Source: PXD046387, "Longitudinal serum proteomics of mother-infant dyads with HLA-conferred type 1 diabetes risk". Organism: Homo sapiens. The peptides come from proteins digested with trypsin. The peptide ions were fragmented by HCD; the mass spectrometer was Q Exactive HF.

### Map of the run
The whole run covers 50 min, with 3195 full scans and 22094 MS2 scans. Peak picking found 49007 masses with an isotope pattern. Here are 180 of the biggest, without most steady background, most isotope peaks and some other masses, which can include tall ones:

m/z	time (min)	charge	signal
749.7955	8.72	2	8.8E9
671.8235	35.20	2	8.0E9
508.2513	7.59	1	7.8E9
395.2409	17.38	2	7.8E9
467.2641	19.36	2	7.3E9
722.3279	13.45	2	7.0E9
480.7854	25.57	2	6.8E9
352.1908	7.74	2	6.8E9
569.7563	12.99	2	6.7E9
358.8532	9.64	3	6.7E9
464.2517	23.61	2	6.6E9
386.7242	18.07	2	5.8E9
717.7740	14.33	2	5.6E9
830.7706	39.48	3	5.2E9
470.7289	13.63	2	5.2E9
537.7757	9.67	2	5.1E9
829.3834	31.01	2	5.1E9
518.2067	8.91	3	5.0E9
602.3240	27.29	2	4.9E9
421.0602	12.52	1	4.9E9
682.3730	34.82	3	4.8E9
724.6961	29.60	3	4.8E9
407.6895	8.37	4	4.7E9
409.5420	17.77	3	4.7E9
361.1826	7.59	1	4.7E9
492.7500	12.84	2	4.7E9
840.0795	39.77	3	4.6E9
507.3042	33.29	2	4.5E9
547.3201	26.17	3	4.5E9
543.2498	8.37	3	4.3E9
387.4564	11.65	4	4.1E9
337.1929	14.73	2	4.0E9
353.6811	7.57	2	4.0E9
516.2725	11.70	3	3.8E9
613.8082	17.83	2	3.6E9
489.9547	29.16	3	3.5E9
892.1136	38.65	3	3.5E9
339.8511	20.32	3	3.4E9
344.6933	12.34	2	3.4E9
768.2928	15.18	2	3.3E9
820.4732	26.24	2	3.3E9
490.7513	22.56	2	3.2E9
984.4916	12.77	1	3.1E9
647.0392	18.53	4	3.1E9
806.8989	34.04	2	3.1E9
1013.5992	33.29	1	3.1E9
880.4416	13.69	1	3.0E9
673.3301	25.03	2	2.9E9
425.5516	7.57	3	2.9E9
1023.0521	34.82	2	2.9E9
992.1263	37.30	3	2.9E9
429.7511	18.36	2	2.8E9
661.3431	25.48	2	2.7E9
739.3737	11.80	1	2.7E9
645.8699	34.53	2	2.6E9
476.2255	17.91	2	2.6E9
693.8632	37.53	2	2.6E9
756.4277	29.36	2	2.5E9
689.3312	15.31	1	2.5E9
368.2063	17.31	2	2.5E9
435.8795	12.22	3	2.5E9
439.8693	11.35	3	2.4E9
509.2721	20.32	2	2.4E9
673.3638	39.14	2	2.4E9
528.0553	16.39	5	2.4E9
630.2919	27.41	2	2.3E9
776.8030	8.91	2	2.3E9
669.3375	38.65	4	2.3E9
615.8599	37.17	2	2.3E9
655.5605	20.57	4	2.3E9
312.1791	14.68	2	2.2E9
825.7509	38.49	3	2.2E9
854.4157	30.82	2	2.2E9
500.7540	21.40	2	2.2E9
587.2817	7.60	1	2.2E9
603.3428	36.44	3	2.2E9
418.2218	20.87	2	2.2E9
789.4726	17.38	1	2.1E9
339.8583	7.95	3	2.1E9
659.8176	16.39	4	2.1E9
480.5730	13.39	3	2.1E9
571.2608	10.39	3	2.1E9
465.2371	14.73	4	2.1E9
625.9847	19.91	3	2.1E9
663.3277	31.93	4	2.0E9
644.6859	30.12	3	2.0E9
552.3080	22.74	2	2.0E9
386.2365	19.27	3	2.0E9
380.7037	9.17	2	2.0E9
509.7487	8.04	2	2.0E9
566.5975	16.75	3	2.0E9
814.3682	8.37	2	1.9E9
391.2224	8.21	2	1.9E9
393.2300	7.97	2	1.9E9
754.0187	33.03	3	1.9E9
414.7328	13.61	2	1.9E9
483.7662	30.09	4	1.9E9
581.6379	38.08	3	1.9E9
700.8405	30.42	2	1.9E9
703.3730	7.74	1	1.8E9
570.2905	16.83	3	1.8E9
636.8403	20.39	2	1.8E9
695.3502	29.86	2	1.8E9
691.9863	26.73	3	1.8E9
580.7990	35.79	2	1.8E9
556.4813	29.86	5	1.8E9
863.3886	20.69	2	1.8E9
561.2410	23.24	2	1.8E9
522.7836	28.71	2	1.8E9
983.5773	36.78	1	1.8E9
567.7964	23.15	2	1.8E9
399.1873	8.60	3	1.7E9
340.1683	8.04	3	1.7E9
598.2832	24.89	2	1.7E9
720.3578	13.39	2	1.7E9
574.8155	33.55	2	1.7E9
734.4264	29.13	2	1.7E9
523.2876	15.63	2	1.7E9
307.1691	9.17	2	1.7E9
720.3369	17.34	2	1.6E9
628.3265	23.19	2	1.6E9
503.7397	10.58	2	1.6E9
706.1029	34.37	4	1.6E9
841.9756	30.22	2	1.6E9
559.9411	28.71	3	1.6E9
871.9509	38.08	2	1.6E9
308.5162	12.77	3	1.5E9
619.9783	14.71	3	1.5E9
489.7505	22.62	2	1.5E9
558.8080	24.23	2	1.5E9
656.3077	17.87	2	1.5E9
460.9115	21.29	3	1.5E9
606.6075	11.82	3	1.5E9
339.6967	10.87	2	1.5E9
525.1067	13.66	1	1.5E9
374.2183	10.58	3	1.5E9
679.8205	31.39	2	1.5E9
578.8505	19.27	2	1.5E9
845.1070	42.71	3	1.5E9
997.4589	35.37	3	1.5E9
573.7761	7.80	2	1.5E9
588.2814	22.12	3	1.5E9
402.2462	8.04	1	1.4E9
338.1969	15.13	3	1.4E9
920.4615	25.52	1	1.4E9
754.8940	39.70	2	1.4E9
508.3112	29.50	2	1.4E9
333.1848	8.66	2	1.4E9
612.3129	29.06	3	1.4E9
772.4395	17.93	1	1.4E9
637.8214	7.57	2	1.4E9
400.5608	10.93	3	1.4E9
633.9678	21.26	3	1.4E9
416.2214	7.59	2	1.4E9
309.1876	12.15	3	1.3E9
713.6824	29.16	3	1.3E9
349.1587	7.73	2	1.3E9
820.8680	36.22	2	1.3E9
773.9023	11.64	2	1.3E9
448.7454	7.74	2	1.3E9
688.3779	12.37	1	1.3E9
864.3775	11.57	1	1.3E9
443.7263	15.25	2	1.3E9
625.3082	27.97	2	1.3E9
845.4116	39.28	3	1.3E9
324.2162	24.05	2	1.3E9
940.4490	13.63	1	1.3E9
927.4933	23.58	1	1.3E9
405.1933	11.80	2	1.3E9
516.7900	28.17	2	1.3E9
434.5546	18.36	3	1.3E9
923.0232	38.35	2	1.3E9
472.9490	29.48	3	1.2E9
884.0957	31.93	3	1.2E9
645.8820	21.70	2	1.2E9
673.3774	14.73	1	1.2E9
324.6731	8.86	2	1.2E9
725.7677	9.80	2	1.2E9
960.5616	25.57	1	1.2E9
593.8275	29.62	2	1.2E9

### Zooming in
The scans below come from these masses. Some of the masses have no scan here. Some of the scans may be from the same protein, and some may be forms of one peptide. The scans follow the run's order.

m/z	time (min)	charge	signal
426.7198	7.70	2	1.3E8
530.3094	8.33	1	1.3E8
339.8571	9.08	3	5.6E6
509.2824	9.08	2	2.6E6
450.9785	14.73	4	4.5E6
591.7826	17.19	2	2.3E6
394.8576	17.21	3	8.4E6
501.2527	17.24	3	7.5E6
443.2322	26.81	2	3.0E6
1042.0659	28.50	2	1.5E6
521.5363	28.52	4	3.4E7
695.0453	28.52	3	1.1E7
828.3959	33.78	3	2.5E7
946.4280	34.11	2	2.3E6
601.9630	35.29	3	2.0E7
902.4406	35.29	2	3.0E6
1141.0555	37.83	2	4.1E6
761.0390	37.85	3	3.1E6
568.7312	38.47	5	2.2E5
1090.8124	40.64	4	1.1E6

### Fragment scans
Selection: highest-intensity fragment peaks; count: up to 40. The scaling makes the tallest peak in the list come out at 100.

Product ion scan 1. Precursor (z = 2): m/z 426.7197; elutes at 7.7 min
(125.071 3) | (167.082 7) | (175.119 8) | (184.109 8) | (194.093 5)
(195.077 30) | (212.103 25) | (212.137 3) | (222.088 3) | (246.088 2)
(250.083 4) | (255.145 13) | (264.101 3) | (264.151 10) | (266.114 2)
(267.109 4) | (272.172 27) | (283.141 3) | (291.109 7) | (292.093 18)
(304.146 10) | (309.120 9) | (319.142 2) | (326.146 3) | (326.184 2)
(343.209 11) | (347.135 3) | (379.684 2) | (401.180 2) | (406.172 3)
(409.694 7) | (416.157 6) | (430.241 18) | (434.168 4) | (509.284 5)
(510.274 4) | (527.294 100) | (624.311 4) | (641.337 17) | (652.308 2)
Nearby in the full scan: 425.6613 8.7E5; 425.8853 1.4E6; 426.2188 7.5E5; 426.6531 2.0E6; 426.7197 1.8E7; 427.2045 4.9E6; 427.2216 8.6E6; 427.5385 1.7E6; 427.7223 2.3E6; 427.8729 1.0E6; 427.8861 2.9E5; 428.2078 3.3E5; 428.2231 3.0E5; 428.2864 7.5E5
Proposed peptide: NPNPSAPR [very high, 99%]
Peak labels: y1 = 175.119; y2 = 272.172; y3 = 343.209; y4 = 430.241; y5 = 527.294; y5 2+ = 264.151; y6 = 641.337; b2 = 212.103; b3 = 326.146; y2-NH3 = 255.145; y3-NH3 = 326.184; y5-H2O = 509.284; y6-NH3 = 624.311; b2-H2O = 194.093; b2-NH3 = 195.077; b3-NH3 = 309.120; b4-NH3 = 406.172; a2 = 184.109

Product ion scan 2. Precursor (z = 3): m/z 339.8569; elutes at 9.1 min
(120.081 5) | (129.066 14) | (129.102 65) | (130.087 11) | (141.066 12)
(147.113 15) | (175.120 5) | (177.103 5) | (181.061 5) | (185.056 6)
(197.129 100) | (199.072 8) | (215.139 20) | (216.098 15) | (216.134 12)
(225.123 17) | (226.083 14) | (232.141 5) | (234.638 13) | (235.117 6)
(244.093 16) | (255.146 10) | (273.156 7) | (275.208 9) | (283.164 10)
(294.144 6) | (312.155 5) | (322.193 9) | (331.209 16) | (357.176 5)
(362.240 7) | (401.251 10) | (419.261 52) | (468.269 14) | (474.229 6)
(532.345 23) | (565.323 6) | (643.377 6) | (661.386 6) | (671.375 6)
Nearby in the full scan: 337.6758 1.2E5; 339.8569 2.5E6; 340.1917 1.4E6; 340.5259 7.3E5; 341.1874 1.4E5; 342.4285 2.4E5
Proposed peptide: ELNELGSKK [very high, 99%]
Peak labels: y1 = 147.113; y2 = 275.208; y3 = 362.240; y4 = 419.261; y5 = 532.345; y6 = 661.386; b3 = 357.176; y1-H2O = 129.102; y1-NH3 = 130.087; y4-H2O = 401.251; y6-H2O = 643.377; y6-H2O 2+ = 322.193; b2-H2O = 225.123; a2 = 215.139; int(GSK-H2O) = 255.146; int(GSK) = 273.156

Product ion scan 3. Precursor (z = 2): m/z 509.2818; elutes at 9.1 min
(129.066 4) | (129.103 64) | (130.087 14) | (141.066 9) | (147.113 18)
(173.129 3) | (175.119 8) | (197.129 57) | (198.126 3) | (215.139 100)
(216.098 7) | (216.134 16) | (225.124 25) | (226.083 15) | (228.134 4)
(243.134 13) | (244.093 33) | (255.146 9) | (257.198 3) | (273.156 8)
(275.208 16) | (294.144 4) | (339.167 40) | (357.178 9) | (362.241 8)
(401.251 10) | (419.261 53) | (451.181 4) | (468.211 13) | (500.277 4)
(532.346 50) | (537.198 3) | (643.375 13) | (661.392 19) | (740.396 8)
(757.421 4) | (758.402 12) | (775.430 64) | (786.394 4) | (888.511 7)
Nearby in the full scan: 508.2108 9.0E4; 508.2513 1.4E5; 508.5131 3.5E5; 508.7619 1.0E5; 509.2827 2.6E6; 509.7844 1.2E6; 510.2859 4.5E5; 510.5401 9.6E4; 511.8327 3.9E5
The same neutral mass as scan 2, in a different charge state and at about the same time. Shared peaks include scan 2's b3, y1, y2, y3, y4, y5 and y6.
Proposed peptide: ELNELGSKK [very high, 99%]
Peak labels: y1 = 147.113; y2 = 275.208; y3 = 362.241; y4 = 419.261; y5 = 532.346; y6 = 661.392; y7 = 775.430; y8 = 888.511; b2 = 243.134; b3 = 357.178; y1-H2O = 129.103; y1-NH3 = 130.087; y2-H2O = 257.198; y4-H2O = 401.251; y6-H2O = 643.375; y7-H2O = 757.421; y7-NH3 = 758.402; b2-H2O = 225.124; b3-H2O = 339.167; b4-H2O = 468.211; a2 = 215.139; precursor-H2O 2+ = 500.277; int(NE-CO) = 216.098; int(SK) = 216.134; int(NE-H2O) = 226.083; int(LN) = 228.134; int(NE) = 244.093; int(GSK-H2O) = 255.146; int(GSK) = 273.156

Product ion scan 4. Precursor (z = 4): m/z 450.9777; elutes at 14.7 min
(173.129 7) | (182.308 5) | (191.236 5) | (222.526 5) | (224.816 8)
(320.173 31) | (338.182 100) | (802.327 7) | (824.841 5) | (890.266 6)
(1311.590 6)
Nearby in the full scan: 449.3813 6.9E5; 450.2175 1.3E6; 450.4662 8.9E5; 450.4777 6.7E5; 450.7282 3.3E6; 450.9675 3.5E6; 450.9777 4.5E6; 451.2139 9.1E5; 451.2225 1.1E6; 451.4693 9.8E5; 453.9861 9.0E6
Proposed peptide: VFATQQEEDREKYR at M+2 [low, 40%]
Peak labels: y2 = 338.182; y2-H2O = 320.173

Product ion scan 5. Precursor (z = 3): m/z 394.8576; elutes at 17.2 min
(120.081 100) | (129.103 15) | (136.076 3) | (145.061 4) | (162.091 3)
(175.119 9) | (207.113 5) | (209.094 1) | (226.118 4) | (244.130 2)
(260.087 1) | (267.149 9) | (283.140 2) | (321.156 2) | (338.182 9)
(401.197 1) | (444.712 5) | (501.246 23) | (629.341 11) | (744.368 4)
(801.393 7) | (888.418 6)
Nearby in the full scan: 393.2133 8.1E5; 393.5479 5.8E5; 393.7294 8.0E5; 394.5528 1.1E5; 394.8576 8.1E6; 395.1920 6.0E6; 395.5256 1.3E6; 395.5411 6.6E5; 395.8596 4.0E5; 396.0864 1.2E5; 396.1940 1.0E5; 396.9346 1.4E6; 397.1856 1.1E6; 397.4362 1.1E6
Proposed peptide: FFSGDKYYR [very high, 99%]
Peak labels: y1 = 175.119; y2 = 338.182; y3 = 501.246; y4 = 629.341; y5 = 744.368; y6 = 801.393; y6 2+ = 401.197; y7 = 888.418; y7 2+ = 444.712; y2-NH3 = 321.156; a2 = 267.149; int(SG) = 145.061; int(DK) = 244.130; int(SGD) = 260.087; Imm-F = 120.081; Imm-Y = 136.076

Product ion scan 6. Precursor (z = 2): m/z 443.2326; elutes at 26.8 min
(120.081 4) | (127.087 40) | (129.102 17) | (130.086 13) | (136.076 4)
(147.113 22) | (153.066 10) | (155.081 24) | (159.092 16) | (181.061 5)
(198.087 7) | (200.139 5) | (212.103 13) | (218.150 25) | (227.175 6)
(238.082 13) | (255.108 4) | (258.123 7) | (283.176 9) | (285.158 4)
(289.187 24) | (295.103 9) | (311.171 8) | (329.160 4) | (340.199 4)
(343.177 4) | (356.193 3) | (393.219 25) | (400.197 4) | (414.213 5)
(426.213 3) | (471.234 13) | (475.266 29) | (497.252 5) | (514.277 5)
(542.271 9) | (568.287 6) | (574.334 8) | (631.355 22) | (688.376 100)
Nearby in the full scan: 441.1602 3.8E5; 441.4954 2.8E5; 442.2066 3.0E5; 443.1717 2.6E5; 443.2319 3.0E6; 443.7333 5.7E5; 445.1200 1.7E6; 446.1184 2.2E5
Proposed peptide: [Carbamyl]-GPGGVWAAK [moderate, 80%]
Peak labels: y1 = 147.113; y2 = 218.150; y3 = 289.187; y4 = 475.266; y5 = 574.334; y6 = 631.355; y7 = 688.376; y8 2+ = 393.219; b2 = 198.087; b3 = 255.108; y1-H2O = 129.102; y1-NH3 = 130.086; y2-H2O = 200.139; int(PG-CO) = 127.087; int(PG) = 155.081; int(PGG) = 212.103; int(WA) = 258.123; int(PGGV) = 311.171; int(WAA) = 329.160; int(GVW) = 343.177; int(GGVW) = 400.197; int(GVWA) = 414.213; int(PGGVW) = 497.252; int(PGGVWA) = 568.287; Imm-W = 159.092

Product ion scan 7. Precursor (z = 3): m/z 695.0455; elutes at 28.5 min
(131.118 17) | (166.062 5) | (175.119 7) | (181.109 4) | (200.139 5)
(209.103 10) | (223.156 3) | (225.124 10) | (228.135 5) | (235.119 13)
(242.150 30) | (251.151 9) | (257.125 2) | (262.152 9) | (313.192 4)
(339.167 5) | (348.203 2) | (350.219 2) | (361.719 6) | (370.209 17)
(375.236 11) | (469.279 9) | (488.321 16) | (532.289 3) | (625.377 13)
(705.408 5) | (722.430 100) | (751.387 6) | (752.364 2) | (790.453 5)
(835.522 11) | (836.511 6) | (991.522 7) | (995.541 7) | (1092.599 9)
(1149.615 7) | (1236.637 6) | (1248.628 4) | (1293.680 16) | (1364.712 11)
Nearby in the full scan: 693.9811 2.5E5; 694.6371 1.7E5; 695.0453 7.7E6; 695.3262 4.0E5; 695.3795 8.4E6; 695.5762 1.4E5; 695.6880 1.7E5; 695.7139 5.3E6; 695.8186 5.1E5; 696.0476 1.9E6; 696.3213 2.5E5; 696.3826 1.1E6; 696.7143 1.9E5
Proposed peptide: LQQVLHAGSGPC[Carbamidomethyl]LPHLLSR [very high, 99%]
Peak labels: y1 = 175.119; y2 = 262.152; y3 = 375.236; y4 = 488.321; y5 = 625.377; y5 2+ = 313.192; y6 = 722.430; y6 2+ = 361.719; y7 = 835.522; y8 = 995.541; y9 = 1092.599; y10 = 1149.615; y11 = 1236.637; y12 = 1293.680; y13 = 1364.712; y14 2+ = 751.387; b2 = 242.150; b3 = 370.209; b4 = 469.279; b7 = 790.453; b10 = 991.522; b12 = 1248.628; y6-NH3 = 705.408; b2-NH3 = 225.124; int(HA-CO) = 181.109; int(QV-CO) = 200.139; int(HA) = 209.103; int(LH-CO) = 223.156; int(QV) = 228.135; int(PH) = 235.119; int(LH) = 251.151; int(QQ) = 257.125; int(LPH) = 348.203; int(VLH) = 350.219

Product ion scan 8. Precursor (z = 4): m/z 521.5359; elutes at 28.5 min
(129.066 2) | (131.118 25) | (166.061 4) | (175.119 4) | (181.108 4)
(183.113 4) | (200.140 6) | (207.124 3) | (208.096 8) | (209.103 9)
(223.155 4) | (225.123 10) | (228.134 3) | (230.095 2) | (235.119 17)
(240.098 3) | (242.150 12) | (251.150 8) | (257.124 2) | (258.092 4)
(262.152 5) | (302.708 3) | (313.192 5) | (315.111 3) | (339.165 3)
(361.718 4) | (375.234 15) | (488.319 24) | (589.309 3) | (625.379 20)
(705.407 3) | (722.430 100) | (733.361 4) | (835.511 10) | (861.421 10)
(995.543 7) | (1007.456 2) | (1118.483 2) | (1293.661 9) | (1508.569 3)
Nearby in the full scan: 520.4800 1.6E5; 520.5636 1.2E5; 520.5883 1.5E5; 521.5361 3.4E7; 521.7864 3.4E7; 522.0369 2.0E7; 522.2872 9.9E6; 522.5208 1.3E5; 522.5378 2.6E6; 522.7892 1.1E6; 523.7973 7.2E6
The same neutral mass as scan 7, in a different charge state and at about the same time. The peaks in common include that scan's y4, y5, y5 2+, y6, y6 2+, y7, y8 and y12.
Proposed peptide: LQQVLHAGSGPC[Carbamidomethyl]LPHLLSR [very high, 99%]
Peak labels: y1 = 175.119; y2 = 262.152; y3 = 375.234; y4 = 488.319; y5 = 625.379; y5 2+ = 313.192; y6 = 722.430; y6 2+ = 361.718; y7 = 835.511; y8 = 995.543; y12 = 1293.661; b2 = 242.150; y6-NH3 = 705.407; b2-NH3 = 225.123; int(AG) = 129.066; int(HA-CO) = 181.108; int(QV-CO) = 200.140; int(PH-CO) = 207.124; int(HA) = 209.103; int(LH-CO) = 223.155; int(QV) = 228.134; int(PC[Carbamidomethyl]-CO) = 230.095; int(PH) = 235.119; int(LH) = 251.150; int(QQ) = 257.124; int(PC[Carbamidomethyl]) = 258.092; int(GPC[Carbamidomethyl]) = 315.111

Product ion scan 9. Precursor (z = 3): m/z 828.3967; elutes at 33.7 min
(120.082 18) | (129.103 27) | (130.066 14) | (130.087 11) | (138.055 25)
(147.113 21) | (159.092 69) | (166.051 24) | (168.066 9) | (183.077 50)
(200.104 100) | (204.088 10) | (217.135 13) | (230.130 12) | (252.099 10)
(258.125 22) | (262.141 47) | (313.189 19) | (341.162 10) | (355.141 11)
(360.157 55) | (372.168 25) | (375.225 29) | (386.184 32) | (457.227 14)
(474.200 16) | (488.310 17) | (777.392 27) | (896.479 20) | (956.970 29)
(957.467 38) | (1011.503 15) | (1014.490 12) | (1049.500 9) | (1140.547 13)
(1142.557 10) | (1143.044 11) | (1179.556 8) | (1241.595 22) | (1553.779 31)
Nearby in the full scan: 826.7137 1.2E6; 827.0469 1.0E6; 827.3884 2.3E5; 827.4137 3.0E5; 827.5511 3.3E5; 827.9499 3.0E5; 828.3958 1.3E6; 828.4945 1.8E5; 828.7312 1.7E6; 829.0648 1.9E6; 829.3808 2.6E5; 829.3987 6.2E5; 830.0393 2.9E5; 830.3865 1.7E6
Proposed peptide: AQWANPFDPSKTEDSSSFLIDK [very high, 99%]
Peak labels: y1 = 147.113; y2 = 262.141; y3 = 375.225; y4 = 488.310; y8 = 896.479; y9 = 1011.503; y10 = 1140.547; y11 = 1241.595; y14 = 1553.779; y14 2+ = 777.392; y17 2+ = 956.970; y19 2+ = 1049.500; y20 2+ = 1142.557; b2 = 200.104; b3 = 386.184; y1-H2O = 129.103; y1-NH3 = 130.087; b2-NH3 = 183.077; int(WA-CO) = 230.130; int(WA) = 258.125; int(PSK) = 313.189; int(PFD) = 360.157; int(WAN) = 372.168; int(NPFD) = 474.200; Imm-F = 120.082; Imm-W = 159.092; y17 2+ M+1 = 957.467

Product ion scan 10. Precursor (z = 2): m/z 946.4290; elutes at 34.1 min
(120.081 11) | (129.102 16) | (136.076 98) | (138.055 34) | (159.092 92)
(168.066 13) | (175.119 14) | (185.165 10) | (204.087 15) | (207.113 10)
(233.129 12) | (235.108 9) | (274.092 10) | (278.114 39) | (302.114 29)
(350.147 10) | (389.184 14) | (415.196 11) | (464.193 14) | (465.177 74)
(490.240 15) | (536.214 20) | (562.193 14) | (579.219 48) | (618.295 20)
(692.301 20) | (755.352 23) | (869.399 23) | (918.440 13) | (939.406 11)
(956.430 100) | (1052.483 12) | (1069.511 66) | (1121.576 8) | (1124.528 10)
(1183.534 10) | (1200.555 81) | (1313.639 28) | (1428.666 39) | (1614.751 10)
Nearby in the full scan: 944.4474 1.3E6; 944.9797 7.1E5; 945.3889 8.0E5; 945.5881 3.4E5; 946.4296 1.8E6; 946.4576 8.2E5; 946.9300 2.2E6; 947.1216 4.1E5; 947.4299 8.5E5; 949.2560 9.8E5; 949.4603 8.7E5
Proposed peptide: [Carbamyl]-AYWDIMISNHQNSNR [high, 85%]
Peak labels: y1 = 175.119; y4 = 490.240; y5 = 618.295; y6 = 755.352; y7 = 869.399; y8 = 956.430; y9 = 1069.511; y10 = 1200.555; y11 = 1313.639; y12 = 1428.666; y13 = 1614.751; b2 = 278.114; b3 = 464.193; b4 = 579.219; b5 = 692.301; y8-NH3 = 939.406; y9-NH3 = 1052.483; y10-NH3 = 1183.534; int(WD) = 302.114; int(WDI) = 415.196; int(YWD) = 465.177; Imm-Y = 136.076; Imm-W = 159.092

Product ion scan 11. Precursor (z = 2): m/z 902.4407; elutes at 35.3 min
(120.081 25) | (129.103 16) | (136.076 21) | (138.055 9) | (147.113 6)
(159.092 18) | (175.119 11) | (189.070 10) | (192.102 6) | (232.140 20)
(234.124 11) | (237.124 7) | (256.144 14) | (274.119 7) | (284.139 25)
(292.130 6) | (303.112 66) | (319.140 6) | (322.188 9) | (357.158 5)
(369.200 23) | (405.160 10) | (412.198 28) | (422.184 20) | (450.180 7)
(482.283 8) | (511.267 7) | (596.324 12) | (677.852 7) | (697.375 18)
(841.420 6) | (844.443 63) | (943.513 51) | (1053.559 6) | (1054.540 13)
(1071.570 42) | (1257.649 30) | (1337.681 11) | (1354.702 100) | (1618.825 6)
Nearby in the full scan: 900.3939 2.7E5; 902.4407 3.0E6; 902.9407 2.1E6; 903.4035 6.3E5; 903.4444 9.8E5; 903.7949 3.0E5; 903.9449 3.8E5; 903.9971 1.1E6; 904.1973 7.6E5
Proposed peptide: MGNFPWQVFTNIHGR [very high, 99%]
Peak labels: y1 = 175.119; y2 = 232.140; y3 = 369.200; y4 = 482.283; y5 = 596.324; y6 = 697.375; y7 = 844.443; y8 = 943.513; y9 = 1071.570; y10 = 1257.649; y11 = 1354.702; y11 2+ = 677.852; b2 = 189.070; b3 = 303.112; b4 = 450.180; y9-H2O = 1053.559; y9-NH3 = 1054.540; y11-NH3 = 1337.681; a4 = 422.184; int(PW-CO) = 256.144; int(PW) = 284.139; int(GNF) = 319.140; int(PWQ) = 412.198; int(PWQV) = 511.267; Imm-F = 120.081; Imm-W = 159.092

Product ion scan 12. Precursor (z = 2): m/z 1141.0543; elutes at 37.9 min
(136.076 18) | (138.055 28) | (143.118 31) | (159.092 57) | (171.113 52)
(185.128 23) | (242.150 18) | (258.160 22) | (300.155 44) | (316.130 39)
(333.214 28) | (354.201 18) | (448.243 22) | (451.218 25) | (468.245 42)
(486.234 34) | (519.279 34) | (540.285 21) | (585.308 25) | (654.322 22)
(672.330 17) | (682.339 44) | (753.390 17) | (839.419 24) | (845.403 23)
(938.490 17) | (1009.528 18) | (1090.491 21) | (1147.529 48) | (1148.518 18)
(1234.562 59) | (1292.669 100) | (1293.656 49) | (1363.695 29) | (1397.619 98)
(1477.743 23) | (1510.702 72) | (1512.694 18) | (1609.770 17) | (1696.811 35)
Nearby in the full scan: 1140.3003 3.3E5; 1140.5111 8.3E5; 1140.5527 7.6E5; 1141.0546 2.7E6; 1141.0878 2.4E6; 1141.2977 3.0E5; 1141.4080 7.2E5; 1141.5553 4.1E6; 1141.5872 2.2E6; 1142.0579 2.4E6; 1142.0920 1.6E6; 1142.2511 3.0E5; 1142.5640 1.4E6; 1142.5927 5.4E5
Proposed peptide: GLEWVSVIYSGGSTYYADSVK [very high, 99%]
Peak labels: y3 = 333.214; y4 = 448.243; y5 = 519.279; y6 = 682.339; y7 = 845.403; y10 = 1090.491; y11 = 1147.529; y12 = 1234.562; y13 = 1397.619; y14 = 1510.702; y15 = 1609.770; y16 = 1696.811; b2 = 171.113; b3 = 300.155; b4 = 486.234; b5 = 585.308; b6 = 672.330; b6-H2O = 654.322; b7-H2O = 753.390; a2 = 143.118; int(EW) = 316.130; Imm-Y = 136.076; Imm-W = 159.092

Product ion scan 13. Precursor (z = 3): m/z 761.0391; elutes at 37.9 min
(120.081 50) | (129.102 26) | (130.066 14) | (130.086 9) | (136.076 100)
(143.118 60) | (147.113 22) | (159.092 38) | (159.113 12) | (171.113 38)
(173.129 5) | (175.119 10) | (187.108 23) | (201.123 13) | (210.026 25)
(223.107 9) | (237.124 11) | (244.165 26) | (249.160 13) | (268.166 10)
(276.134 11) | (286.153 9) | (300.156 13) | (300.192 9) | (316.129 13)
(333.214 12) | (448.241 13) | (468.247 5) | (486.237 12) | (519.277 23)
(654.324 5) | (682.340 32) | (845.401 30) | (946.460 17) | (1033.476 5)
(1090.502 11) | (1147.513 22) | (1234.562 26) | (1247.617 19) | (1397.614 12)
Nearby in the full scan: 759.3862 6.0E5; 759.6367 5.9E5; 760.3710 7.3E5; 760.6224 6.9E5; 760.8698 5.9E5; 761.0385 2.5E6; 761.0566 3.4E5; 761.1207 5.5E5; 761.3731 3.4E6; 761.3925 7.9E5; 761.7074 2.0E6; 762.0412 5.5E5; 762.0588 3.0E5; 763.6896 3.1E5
The same neutral mass as scan 12, at another charge and at about the same time. The peaks in common include scan 12's y4, y5, y6, y7, y10, y11, y12 and y13.
Proposed peptide: GLEWVSVIYSGGSTYYADSVK [very high, 99%]
Peak labels: y1 = 147.113; y3 = 333.214; y4 = 448.241; y5 = 519.277; y6 = 682.340; y7 = 845.401; y8 = 946.460; y9 = 1033.476; y10 = 1090.502; y11 = 1147.513; y12 = 1234.562; y13 = 1397.614; b2 = 171.113; b3 = 300.156; b4 = 486.237; y1-H2O = 129.102; y1-NH3 = 130.086; b6-H2O = 654.324; a2 = 143.118; int(VS-CO) = 159.113; int(VS) = 187.108; int(WV) = 286.153; int(SVI) = 300.192; int(EW) = 316.129; Imm-Y = 136.076; Imm-W = 159.092

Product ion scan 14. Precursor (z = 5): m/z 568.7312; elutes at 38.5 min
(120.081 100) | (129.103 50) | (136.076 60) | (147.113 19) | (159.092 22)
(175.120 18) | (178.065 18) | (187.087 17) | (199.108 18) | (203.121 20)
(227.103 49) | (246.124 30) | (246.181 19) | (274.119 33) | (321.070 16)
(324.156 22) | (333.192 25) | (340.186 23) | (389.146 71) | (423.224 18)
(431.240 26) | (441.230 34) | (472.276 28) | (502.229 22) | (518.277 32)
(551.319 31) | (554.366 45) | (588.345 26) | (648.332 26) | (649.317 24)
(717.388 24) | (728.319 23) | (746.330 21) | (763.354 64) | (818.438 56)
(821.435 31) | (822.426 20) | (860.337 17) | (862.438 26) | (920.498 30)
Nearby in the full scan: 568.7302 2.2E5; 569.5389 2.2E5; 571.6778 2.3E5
Proposed peptide: GKVVGLIQDLKPNTIMVLVNYIHFK [low, 60%]
Peak labels: y1 = 147.113; y3 = 431.240; y6 = 821.435; y7 = 920.498; b6 = 554.366; y1-H2O = 129.103; Imm-F = 120.081; Imm-Y = 136.076

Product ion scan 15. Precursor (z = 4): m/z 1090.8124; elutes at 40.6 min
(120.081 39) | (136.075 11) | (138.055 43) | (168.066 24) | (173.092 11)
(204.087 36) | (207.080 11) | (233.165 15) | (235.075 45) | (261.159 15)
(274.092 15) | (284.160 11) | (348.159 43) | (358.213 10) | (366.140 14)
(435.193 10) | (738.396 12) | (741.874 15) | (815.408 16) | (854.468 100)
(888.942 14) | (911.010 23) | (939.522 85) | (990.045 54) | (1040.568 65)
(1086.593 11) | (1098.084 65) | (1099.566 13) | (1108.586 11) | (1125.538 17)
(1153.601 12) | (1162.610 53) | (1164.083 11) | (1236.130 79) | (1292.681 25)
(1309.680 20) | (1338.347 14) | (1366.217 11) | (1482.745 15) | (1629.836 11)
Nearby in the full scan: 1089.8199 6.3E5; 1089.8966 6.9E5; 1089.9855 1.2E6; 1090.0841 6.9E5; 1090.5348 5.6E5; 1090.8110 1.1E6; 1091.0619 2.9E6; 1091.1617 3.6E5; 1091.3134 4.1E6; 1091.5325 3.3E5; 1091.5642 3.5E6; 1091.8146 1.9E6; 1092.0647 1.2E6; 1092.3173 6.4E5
Proposed peptide: M[Oxidation]SLSSFSVNRPFLFFIFEDTTGLPLFVGSVRNPNPSAPR [high, 90%]
Peak labels: y7 = 738.396; y16 2+ = 854.468; y17 2+ = 911.010; y18 2+ = 939.522; y19 2+ = 990.045; y20 2+ = 1040.568; y21 2+ = 1098.084; y22 2+ = 1162.610; y23 2+ = 1236.130; y24 2+ = 1292.681; y25 2+ = 1366.217; b2 = 235.075; b3 = 348.159; b4 = 435.193; b10 = 1125.538; b13 = 1482.745; b13 2+ = 741.874; b14 2+ = 815.408; b15 2+ = 888.942; y22-H2O 2+ = 1153.601; b3-CH4SO = 284.160; a2 = 207.080; int(FL-CO) = 233.165; int(FL) = 261.159; int(PFL) = 358.213; Imm-F = 120.081

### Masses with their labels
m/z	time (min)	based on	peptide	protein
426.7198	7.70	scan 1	NPNPSAPR	SERPINF2
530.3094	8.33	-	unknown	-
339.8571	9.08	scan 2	ELNELGSKK	C2
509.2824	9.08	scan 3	ELNELGSKK	C2
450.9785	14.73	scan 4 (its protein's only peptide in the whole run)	VFATQQEEDREKYR at M+2 (only a guess)	HYDIN, if the peptide is right (rests on one peptide)
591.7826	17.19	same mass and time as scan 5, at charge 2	FFSGDKYYR	VTN
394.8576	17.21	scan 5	FFSGDKYYR	VTN
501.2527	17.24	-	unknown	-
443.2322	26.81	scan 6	[Carbamyl]-GPGGVWAAK (uncertain)	SAA4, if the peptide is right
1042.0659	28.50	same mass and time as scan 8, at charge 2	LQQVLHAGSGPC[Carbamidomethyl]LPHLLSR	SERPINF2
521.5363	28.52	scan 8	LQQVLHAGSGPC[Carbamidomethyl]LPHLLSR	SERPINF2
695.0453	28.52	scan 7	LQQVLHAGSGPC[Carbamidomethyl]LPHLLSR	SERPINF2
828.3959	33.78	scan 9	AQWANPFDPSKTEDSSSFLIDK	SERPINA7
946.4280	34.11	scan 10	[Carbamyl]-AYWDIMISNHQNSNR	SAA4
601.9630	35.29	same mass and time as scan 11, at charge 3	MGNFPWQVFTNIHGR	C1R
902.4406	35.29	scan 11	MGNFPWQVFTNIHGR	C1R
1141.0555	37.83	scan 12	GLEWVSVIYSGGSTYYADSVK	IGHV3-53
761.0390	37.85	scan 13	GLEWVSVIYSGGSTYYADSVK	IGHV3-53
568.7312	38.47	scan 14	GKVVGLIQDLKPNTIMVLVNYIHFK (uncertain)	SERPINA7, if the peptide is right
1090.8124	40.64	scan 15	M[Oxidation]SLSSFSVNRPFLFFIFEDTTGLPLFVGSVRNPNPSAPR	SERPINF2

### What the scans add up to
- Scans 1, 7, 8 and 15: 3 peptides of Alpha-2-antiplasmin (SERPINF2, P08697). These scans cover residues 132-150 and 404-442 of its 491 residues.